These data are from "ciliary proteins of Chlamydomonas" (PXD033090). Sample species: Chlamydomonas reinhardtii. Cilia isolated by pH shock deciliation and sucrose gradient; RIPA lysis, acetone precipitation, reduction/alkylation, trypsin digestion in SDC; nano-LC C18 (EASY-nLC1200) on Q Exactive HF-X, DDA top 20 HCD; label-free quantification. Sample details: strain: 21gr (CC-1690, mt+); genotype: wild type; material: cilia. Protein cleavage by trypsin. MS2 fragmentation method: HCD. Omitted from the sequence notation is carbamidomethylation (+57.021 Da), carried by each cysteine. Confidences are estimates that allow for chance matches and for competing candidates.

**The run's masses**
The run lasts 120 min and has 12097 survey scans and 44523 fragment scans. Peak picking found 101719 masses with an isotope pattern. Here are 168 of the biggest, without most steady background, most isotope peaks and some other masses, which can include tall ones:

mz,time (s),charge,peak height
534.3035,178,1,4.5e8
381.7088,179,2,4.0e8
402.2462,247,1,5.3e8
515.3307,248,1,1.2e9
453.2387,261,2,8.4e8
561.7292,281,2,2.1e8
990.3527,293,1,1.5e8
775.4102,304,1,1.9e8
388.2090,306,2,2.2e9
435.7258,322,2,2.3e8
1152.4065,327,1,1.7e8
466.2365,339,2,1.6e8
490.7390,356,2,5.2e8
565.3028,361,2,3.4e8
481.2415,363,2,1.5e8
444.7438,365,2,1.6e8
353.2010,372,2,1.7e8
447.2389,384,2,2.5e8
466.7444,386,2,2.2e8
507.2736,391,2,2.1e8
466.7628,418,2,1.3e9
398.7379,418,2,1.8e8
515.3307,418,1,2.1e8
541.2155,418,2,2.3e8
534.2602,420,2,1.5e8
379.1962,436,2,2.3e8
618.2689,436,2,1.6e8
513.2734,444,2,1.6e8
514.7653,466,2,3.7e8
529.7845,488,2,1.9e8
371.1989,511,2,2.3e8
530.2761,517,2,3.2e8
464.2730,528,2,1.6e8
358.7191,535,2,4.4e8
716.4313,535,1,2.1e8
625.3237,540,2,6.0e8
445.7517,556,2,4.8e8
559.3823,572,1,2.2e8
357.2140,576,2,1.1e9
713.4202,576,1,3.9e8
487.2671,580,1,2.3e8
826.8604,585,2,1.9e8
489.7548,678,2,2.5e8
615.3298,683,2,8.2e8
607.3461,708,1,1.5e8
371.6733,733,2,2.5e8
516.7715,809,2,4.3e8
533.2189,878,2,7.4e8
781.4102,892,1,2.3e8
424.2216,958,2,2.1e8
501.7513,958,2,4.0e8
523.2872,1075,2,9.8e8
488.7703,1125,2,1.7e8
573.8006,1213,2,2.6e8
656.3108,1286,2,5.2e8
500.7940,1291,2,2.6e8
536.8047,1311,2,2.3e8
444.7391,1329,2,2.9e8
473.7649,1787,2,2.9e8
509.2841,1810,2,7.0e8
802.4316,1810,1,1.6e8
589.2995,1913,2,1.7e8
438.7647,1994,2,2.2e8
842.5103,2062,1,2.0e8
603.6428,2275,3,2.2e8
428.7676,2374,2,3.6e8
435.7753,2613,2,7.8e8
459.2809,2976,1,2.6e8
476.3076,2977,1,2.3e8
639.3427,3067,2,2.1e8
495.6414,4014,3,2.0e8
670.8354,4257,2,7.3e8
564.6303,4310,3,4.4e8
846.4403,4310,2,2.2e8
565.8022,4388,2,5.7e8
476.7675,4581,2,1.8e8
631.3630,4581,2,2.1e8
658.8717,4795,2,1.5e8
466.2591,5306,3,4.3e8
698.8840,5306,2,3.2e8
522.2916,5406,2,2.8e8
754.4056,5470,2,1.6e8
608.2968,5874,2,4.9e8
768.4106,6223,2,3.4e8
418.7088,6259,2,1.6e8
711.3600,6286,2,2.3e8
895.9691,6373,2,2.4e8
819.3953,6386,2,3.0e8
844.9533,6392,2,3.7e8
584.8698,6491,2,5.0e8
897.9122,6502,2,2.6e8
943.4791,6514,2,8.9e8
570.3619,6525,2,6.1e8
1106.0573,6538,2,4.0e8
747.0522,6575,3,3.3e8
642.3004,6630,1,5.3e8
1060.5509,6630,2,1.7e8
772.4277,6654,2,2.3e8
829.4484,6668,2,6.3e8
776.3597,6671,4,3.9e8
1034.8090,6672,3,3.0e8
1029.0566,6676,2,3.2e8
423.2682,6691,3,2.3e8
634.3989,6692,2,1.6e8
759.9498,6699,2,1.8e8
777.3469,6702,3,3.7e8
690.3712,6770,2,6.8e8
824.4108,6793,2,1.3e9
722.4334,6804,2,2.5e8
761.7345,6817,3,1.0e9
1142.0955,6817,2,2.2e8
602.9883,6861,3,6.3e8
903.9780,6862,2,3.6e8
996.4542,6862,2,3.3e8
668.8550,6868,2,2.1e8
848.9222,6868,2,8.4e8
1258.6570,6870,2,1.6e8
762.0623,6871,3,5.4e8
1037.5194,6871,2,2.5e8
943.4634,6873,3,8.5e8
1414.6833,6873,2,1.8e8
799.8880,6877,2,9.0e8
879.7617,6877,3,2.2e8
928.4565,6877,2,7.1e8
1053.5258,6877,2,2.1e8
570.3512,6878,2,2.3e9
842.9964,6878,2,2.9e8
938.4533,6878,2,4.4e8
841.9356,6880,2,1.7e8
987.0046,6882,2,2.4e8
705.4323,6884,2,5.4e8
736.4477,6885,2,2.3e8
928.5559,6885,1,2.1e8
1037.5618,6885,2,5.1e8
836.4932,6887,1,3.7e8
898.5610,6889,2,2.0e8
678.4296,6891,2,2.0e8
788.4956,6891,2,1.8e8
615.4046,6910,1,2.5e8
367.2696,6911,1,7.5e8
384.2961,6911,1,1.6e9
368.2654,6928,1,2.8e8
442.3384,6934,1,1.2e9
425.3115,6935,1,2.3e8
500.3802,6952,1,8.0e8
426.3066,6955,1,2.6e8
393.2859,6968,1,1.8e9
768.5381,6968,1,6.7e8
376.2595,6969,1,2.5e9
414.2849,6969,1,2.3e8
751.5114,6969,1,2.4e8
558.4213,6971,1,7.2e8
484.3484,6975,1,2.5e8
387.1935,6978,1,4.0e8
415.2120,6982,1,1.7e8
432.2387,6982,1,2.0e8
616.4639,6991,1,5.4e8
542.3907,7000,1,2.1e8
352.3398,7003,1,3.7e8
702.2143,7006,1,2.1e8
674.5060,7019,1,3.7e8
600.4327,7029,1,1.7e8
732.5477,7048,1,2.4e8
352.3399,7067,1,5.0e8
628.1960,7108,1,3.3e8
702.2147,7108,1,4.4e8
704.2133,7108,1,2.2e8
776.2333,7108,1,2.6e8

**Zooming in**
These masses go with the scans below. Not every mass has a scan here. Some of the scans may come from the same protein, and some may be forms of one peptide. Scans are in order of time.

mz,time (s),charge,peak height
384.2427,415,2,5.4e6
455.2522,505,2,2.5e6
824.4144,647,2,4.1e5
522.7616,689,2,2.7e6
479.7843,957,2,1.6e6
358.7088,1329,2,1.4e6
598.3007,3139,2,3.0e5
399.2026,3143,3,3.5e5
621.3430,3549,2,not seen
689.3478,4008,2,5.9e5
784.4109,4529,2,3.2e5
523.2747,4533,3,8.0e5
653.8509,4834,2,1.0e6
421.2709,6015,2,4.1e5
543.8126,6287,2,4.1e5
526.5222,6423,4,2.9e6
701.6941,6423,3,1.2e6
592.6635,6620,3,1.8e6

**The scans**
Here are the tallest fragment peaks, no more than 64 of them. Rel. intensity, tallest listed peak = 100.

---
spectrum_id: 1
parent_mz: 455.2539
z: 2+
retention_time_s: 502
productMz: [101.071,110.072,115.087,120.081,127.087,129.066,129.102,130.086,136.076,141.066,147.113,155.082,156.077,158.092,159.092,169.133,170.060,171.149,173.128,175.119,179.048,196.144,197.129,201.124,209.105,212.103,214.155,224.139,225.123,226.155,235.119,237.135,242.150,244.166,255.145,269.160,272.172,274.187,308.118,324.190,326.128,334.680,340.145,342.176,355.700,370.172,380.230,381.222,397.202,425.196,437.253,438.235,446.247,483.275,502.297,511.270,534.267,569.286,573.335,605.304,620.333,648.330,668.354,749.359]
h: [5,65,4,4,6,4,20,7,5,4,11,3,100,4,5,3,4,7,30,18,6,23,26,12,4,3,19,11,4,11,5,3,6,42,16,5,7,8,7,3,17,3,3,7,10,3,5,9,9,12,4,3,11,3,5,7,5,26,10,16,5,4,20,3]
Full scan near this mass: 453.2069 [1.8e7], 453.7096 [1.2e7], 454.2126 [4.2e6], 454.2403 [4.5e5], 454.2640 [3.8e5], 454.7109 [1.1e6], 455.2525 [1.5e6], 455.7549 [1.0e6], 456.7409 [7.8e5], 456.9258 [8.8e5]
Assignment: QLVGMHPK
Confidence: confident
Fragment ions: imm(H) = 110.072; y(2) = 244.166; y(5) = 569.286; y(6) = 668.354; y(1)-H2O = 129.102; a(2) = 214.155; internal GMH = 326.128; internal VGMH = 425.196; y(1) = 147.113; b(2)-H2O = 224.139; y(2)-H2O = 226.155; parent-H2O²⁺ = 446.247; y(3) = 381.222; b(5)-H2O = 511.270; y(1)-NH3 = 130.086; b(2) = 242.150; a(1) = 101.071; b(4)-H2O = 380.230; b(6)-H2O = 648.330; b(2)-NH3 = 225.123; y(6)²⁺ = 334.680; b(3)-NH3 = 324.190

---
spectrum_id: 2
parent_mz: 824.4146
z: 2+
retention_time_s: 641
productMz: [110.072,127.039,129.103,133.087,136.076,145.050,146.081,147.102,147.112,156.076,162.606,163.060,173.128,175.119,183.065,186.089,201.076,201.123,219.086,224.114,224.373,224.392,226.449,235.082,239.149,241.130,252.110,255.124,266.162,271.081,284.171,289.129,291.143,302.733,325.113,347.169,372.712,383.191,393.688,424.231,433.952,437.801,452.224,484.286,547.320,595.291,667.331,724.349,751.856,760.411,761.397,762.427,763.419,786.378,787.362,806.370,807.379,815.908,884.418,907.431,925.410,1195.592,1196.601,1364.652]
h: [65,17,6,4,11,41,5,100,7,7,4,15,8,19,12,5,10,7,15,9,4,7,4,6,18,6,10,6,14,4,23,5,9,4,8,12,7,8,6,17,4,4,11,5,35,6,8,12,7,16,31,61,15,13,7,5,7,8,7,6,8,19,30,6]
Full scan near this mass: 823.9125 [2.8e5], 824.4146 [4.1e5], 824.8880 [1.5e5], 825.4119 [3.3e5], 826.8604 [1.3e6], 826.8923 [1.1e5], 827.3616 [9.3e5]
Assignment: SINHPEEVQETVHK as its M+1 isotope
Confidence: fairly confident
Fragment ions: imm(H) = 110.072; y(10)+i = 1196.601; y(2) = 284.171; y(10) = 1195.592; a(4) = 424.231; y(2)-H2O = 266.162; b(4) = 452.224; a(2) = 173.128; y(1) = 147.112; b(2) = 201.123; y(1)-H2O = 129.103; y(4) = 484.286

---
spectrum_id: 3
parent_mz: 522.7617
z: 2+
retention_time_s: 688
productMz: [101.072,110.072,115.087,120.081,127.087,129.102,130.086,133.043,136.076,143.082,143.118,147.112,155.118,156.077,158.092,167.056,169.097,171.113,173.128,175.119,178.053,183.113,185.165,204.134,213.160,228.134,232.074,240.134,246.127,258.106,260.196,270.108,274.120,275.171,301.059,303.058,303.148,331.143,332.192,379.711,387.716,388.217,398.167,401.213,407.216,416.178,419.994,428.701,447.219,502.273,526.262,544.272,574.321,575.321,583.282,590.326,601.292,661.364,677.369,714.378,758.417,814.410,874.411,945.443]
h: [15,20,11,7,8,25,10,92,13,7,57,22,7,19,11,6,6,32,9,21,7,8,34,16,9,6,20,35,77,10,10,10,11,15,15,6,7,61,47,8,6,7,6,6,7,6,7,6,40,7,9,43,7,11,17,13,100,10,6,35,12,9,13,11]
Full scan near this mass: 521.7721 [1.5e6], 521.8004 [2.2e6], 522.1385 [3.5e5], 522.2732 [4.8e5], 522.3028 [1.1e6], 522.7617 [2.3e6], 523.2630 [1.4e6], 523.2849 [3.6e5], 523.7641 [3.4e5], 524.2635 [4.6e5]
Assignment: VACIGPN(deam)GAGK
Confidence: confident
Fragment ions: y(7) = 601.292; imm(C(cam)) = 133.043; internal CI-CO = 246.127; b(3) = 331.143; a(2) = 143.118; y(4) = 332.192; y(6) = 544.272; y(5) = 447.219; y(8) = 714.378; b(2) = 171.113; y(1)-H2O = 129.102; y(1) = 147.112; internal AC = 232.074; y(2) = 204.134; y(3) = 275.171; y(9) = 874.411; internal CI = 274.120; y(10) = 945.443; y(1)-NH3 = 130.086; internal GPN(deam) = 270.108; a(3) = 303.148; internal PN(deam)GAG = 398.167

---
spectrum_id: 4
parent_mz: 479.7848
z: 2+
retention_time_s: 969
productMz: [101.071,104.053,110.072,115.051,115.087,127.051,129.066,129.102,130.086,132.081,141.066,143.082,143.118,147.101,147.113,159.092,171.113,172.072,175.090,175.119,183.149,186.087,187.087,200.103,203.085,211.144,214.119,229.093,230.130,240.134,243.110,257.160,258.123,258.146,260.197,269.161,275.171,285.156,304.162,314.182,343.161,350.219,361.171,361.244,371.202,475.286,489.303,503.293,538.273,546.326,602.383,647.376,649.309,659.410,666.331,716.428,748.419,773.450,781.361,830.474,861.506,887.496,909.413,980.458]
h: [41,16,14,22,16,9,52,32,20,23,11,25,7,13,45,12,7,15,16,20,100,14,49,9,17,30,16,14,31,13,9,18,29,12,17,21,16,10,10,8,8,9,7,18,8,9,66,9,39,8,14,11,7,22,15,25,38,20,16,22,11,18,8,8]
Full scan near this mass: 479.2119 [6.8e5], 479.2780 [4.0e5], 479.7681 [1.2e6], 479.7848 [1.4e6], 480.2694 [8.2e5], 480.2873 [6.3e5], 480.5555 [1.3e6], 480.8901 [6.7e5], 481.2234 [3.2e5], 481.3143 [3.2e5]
Assignment: PLTTASIQK
Confidence: confident
Fragment ions: a(2) = 183.149; y(1) = 147.113; imm(Q) = 101.071; y(7) = 748.419; y(1)-H2O = 129.102; b(2) = 211.144; y(1)-NH3 = 130.086; y(2)-H2O = 257.160; y(2) = 275.171; y(2)-NH3 = 258.146; y(6) = 647.376; y(8) = 861.506; y(4) = 475.286; y(5) = 546.326; internal TTAS = 361.171

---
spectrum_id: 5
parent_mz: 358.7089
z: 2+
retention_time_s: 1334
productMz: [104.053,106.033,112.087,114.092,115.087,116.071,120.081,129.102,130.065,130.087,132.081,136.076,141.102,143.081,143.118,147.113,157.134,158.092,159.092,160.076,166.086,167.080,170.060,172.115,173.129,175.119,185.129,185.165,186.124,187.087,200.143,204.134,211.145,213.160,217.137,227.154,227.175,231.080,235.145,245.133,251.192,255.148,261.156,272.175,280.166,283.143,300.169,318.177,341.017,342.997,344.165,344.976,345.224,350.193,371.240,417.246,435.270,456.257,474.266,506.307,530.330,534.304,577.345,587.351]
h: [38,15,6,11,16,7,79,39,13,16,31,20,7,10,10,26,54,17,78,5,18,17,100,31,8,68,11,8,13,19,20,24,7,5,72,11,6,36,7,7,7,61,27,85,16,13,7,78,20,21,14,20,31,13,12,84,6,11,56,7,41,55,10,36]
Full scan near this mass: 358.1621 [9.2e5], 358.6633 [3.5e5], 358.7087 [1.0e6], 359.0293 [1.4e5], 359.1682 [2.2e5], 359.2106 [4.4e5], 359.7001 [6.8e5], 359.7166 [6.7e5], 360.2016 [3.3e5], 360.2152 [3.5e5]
Assignment: WIVGGGK
Confidence: confident
Fragment ions: a(2) = 272.175; y(5) = 417.246; y(4) = 318.177; imm(W) = 159.092; y(6) = 530.330; y(1)-H2O = 129.102; y(3) = 261.156; y(1) = 147.113; y(2) = 204.134; y(1)-NH3 = 130.087; parent-NH3²⁺ = 350.193; y(2)-H2O = 186.124; a(3) = 371.240; b(4) = 456.257; b(2) = 300.169

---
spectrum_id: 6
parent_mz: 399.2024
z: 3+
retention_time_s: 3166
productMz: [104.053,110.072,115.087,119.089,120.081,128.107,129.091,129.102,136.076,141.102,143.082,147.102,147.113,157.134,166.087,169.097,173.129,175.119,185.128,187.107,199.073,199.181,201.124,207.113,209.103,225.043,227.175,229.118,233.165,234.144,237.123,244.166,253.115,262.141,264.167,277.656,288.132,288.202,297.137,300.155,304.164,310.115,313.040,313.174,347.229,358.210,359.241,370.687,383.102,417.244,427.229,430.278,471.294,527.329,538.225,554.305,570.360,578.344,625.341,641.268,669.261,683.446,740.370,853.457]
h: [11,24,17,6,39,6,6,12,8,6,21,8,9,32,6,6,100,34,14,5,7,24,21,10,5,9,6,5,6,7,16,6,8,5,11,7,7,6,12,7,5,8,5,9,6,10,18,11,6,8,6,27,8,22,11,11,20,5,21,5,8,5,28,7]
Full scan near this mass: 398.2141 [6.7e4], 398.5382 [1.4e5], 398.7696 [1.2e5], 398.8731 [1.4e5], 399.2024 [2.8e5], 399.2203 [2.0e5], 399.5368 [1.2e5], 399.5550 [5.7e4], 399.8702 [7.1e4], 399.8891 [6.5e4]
Assignment: DLHDGMPAALR
Confidence: confident
Fragment ions: y(1) = 175.119; y(4) = 430.278; imm(H) = 110.072; y(5) = 527.329; a(2) = 201.124; y(3) = 359.241; y(5)²⁺ = 264.167; b(5) = 538.225; imm(M) = 104.053; b(6) = 669.261; internal HDG = 310.115; y(2) = 288.202; b(2) = 229.118; a(6) = 641.268
Probably co-isolated: SLAAIDAHLER/3 at m/z 399.22, with y(3) = 417.244; y(4) = 554.305; y(5) = 625.341; y(6) = 740.370; y(7) = 853.457

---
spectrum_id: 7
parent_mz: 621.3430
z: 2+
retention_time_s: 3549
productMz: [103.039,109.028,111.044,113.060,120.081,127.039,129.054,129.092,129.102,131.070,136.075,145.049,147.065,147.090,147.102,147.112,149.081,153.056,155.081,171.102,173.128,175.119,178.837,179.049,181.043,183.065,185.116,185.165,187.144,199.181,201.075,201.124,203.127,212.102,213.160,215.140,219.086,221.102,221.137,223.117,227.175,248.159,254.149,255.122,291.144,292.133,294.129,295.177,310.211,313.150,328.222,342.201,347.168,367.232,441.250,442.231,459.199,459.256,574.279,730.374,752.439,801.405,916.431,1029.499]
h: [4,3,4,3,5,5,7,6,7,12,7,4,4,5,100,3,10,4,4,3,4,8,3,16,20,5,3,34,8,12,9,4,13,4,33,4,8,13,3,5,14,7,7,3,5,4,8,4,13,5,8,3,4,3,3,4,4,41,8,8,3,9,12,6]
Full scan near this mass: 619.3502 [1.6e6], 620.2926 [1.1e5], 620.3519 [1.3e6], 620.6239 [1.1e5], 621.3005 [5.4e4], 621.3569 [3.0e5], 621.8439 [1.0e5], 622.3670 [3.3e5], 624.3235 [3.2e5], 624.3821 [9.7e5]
Assignment: VLLDAGVDPNTK
Confidence: confident
Fragment ions: y(4) = 459.256; a(2) = 185.165; b(2) = 213.160; y(9) = 916.431; y(8) = 801.405; y(7) = 730.374; y(5) = 574.279; y(1)-H2O = 129.102; y(2) = 248.159; internal PNT = 313.150; y(4)-NH3 = 442.231; y(1) = 147.112; internal LLD = 342.201; y(4)-H2O = 441.250

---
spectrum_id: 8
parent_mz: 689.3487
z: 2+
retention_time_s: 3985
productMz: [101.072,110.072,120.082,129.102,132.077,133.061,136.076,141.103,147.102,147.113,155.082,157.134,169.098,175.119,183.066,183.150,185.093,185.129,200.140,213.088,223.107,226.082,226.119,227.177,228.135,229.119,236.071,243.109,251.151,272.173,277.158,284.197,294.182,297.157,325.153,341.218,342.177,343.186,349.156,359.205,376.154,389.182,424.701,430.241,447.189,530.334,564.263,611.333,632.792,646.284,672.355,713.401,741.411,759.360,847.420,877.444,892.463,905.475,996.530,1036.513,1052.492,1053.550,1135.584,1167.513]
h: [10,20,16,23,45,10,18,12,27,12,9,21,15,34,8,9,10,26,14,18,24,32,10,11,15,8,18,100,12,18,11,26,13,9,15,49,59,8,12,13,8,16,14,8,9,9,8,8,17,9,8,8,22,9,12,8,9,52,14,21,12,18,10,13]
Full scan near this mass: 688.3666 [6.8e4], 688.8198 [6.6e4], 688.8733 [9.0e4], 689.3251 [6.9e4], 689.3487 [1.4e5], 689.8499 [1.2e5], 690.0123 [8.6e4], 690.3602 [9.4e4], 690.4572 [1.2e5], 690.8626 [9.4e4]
Assignment: NQVMPYDAQALK
Confidence: fairly confident
Fragment ions: b(2) = 243.109; b(3) = 342.177; y(8) = 905.475; b(2)-NH3 = 226.082; y(1)-H2O = 129.102; y(9) = 1036.513; imm(Y) = 136.076; b(3)-NH3 = 325.153; y(1) = 147.113; imm(Q) = 101.072; y(10) = 1135.584; internal PYDA = 447.189; y(5) = 530.334; internal PYDAQA = 646.284; internal PYD = 376.154

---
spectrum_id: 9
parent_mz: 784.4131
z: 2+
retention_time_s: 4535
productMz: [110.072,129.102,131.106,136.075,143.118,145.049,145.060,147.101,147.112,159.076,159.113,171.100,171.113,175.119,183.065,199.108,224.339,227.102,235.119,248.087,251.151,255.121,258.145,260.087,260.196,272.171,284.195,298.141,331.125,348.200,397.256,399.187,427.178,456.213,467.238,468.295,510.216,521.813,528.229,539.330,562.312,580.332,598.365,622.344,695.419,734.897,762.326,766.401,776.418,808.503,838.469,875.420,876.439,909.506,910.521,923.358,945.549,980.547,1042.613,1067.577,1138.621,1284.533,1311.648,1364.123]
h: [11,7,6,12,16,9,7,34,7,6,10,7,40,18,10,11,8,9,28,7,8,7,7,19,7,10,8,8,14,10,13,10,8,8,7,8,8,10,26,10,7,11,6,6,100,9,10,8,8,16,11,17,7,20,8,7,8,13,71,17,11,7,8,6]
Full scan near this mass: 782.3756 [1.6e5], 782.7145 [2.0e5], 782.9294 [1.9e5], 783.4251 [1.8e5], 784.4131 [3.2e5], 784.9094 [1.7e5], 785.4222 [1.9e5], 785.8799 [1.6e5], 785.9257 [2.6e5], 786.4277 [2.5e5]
Assignment: VASGDASAADALAAHLK
Confidence: confident
Fragment ions: b(2) = 171.113; y(9) = 909.506; internal SGD = 260.087; y(11) = 1067.577; a(2) = 143.118; internal ASGD = 331.125; y(3) = 397.256; y(10) = 980.547; y(12) = 1138.621; imm(H) = 110.072; y(8) = 838.469; y(5) = 539.330; y(4) = 468.295; y(2) = 260.196; y(1) = 147.112; y(1)-H2O = 129.102; b(3) = 258.145

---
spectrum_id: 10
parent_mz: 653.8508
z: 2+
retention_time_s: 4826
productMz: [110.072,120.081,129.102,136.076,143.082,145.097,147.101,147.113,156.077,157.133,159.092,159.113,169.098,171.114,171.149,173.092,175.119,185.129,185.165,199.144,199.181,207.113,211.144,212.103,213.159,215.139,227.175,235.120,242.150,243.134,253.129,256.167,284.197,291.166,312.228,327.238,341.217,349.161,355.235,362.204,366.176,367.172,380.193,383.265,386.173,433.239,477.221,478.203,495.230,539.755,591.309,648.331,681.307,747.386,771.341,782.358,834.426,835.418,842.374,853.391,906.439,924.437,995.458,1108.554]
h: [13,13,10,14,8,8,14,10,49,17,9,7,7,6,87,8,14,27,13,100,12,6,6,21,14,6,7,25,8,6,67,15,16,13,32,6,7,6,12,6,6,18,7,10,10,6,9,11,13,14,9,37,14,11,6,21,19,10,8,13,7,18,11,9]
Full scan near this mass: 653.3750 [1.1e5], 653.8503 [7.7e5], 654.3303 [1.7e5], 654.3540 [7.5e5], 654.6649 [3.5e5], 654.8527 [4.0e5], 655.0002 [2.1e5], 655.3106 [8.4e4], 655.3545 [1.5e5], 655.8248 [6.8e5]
Assignment: VVLAAATWQNPH
Confidence: confident
Fragment ions: b(2) = 199.144; a(2) = 171.149; y(2) = 253.129; y(1) = 156.077; b(3) = 312.228; internal LA = 185.129; y(2)-H2O = 235.120; internal NP = 212.103; y(6) = 782.358; y(8) = 924.437; y(3) = 367.172; internal LA-CO = 157.133; internal VLA = 284.197; internal LAA = 256.167; internal VL = 213.159; y(5) = 681.307; imm(H) = 110.072; y(7) = 853.391; y(4) = 495.230; internal VL-CO = 185.165; internal VLAA = 355.235; y(4)-NH3 = 478.203; b(4) = 383.265; imm(W) = 159.092; y(4)-H2O = 477.221; y(10) = 1108.554; internal AT = 173.092; internal AT-CO = 145.097; internal AA = 143.082; y(3)-H2O = 349.161

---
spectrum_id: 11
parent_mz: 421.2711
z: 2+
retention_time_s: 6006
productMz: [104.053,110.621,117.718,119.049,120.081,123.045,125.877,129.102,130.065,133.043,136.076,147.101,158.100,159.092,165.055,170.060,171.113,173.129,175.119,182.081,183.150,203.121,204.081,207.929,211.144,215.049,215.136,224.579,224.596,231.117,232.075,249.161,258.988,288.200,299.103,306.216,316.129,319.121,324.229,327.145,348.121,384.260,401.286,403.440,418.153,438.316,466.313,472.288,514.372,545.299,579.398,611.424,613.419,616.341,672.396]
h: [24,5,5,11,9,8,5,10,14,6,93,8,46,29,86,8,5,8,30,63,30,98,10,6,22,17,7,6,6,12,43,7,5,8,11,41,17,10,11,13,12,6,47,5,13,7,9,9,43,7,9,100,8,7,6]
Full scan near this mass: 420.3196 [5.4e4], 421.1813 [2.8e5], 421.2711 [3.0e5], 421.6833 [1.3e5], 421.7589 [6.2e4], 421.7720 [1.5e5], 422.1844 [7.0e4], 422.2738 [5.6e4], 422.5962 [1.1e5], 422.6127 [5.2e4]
Assignment: MVPLIIR
Confidence: tentative
Could also be: MVPLLLR (tentative)
The I/L forms fit the peaks equally well.
Fragment ions, taking the likeliest candidate: y(5) = 611.424; a(2) = 203.121; y(3) = 401.286; y(4) = 514.372; y(5)²⁺ = 306.216; y(1) = 175.119; imm(M) = 104.053; b(2) = 231.117; internal PLI = 324.229; y(2) = 288.200; y(3)-NH3 = 384.260

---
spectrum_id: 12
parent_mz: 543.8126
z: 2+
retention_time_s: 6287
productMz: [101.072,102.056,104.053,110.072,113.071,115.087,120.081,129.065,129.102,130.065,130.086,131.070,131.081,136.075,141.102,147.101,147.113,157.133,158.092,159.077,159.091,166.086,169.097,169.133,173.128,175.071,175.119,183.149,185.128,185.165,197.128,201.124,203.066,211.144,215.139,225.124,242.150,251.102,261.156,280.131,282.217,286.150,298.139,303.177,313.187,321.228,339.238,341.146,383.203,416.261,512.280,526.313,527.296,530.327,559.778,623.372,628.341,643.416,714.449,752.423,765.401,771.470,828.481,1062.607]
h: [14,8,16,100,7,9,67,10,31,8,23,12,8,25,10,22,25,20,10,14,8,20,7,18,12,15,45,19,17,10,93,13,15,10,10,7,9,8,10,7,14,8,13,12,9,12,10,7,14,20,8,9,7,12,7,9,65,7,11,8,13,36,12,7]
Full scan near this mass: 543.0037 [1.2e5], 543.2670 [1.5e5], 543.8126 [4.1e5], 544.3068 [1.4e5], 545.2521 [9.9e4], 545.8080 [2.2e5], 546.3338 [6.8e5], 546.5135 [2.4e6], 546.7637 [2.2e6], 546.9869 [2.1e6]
Assignment: DSLGALAQAIK
Confidence: confident
Fragment ions: y(8) = 771.470; y(1)-H2O = 129.102; y(1) = 147.113; y(1)-NH3 = 130.086; a(2) = 175.071; b(2) = 203.066; imm(Q) = 101.072; b(3)-H2O = 298.139; y(5) = 530.327; y(7) = 714.449; y(6) = 643.416

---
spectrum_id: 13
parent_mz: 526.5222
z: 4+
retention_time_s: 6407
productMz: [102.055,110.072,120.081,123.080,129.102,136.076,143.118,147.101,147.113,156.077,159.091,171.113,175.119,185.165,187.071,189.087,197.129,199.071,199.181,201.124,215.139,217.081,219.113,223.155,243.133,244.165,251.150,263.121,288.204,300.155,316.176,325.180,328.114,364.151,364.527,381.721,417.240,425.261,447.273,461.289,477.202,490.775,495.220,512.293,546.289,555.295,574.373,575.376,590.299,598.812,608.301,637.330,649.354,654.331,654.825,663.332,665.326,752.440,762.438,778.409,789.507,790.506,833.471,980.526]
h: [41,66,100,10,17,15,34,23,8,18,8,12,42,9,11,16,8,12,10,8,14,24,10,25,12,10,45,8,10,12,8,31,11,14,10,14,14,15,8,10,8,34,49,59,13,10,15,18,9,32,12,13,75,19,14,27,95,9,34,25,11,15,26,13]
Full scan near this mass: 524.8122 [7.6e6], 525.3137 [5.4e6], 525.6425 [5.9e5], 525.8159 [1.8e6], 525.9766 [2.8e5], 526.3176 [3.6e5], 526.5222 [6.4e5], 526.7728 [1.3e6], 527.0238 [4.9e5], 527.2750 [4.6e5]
Assignment: HLEDLGLESEFALHSHIR
Confidence: confident
Fragment ions: imm(F) = 120.081; b(6) = 665.326; y(5) = 649.354; imm(H) = 110.072; y(4) = 512.293; b(4) = 495.220; b(2) = 251.150; y(1) = 175.119; imm(E) = 102.055; y(6) = 762.438; internal LG-CO = 143.118; y(8)²⁺ = 490.775; y(10)²⁺ = 598.812; y(5)²⁺ = 325.180; y(11)²⁺ = 663.332; y(7) = 833.471; b(7) = 778.409; a(2) = 223.155; internal ES = 217.081; y(11)-H2O²⁺ = 654.331; internal ES-CO = 189.087; y(3) = 425.261; y(7)²⁺ = 417.240; y(11)-NH3²⁺ = 654.825; internal SEF = 364.151; y(6)²⁺ = 381.721; internal LE-CO = 215.139; a(6) = 637.330; y(9)-H2O²⁺ = 546.289; internal ES-H2O = 199.071; internal LG = 171.113; internal GLE = 300.155; b(5) = 608.301; internal LE = 243.133; y(9)²⁺ = 555.295; y(2) = 288.204; internal FA = 219.113; b(5)-H2O = 590.299; y(5)-H2O²⁺ = 316.176

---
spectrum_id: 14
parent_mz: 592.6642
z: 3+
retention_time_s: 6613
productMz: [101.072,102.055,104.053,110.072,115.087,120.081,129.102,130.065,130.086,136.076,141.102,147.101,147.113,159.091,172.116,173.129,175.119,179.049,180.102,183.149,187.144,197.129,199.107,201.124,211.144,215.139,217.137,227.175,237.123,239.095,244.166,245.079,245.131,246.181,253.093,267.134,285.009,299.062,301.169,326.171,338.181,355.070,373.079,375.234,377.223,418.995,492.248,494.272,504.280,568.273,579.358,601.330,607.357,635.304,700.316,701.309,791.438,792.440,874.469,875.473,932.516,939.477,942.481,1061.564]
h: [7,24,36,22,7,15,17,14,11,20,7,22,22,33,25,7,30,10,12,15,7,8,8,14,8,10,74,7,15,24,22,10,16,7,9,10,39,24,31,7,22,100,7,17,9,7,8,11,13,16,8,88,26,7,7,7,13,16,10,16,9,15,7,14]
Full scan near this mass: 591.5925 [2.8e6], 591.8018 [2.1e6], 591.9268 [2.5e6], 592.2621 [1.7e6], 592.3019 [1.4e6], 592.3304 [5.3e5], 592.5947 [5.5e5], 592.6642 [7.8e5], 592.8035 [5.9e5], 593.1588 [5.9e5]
Assignment: ILSHGVPLDELPESLR as its M+1 isotope
Confidence: confident
Fragment ions: y(5) = 601.330; y(5)²⁺ = 301.169; y(1) = 175.119; b(6) = 607.357; imm(E) = 102.055; internal LSH = 338.181; imm(H) = 110.072; y(3) = 375.234; b(10) = 1061.564; y(4) = 504.280; b(9) = 932.516; a(6) = 579.358; b(2) = 227.175; internal PLD = 326.171

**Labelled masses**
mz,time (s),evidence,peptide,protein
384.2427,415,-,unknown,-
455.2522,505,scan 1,QLVGMHPK,Elongation factor 3 (A8ISZ1)
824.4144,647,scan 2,SINHPEEVQETVHK as its M+1 isotope,Elongation factor 3 (A8ISZ1)
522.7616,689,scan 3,VACIGPN(deam)GAGK,Elongation factor 3 (A8ISZ1)
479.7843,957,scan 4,PLTTASIQK,Elongation factor 3 (A8ISZ1)
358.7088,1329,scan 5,WIVGGGK,Elongation factor 3 (A8ISZ1)
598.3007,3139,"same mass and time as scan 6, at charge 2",DLHDGMPAALR,Uncharacterized protein (A0A2K3E846)
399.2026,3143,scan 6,DLHDGMPAALR,Uncharacterized protein (A0A2K3E846)
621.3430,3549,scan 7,VLLDAGVDPNTK,Uncharacterized protein (A0A2K3E846)
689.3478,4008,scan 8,NQVMPYDAQALK,Uncharacterized protein (A0A2K3E846)
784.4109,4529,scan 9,VASGDASAADALAAHLK,Elongation factor 3 (A8ISZ1)
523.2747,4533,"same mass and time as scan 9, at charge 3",VASGDASAADALAAHLK,Elongation factor 3 (A8ISZ1)
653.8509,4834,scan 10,VVLAAATWQNPH,Elongation factor 3 (A8ISZ1)
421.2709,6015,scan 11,MVPLIIR (I or L uncertain),Elongation factor 3 (A8ISZ1)
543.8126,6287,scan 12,DSLGALAQAIK,a variant or close relative of Elongation factor 3 (A8ISZ1)
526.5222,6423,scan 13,HLEDLGLESEFALHSHIR,Elongation factor 3 (A8ISZ1)
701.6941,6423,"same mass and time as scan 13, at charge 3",HLEDLGLESEFALHSHIR,Elongation factor 3 (A8ISZ1)
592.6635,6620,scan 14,ILSHGVPLDELPESLR as its M+1 isotope,Uncharacterized protein (A0A2K3E846)

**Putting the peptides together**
- Scans 1, 2, 3, 4, 5, 9, 10, 11, 12 and 13: 10 peptides of Elongation factor 3 (CHLRE_04g222700v5, A8ISZ1) or of its close relatives.
- Scans 6, 7, 8 and 14: 4 peptides of Uncharacterized protein (CHLRE_01g052150v5, A0A2K3E846). These scans cover residues 13-24, 309-335 and 858-869 of its 1064 residues.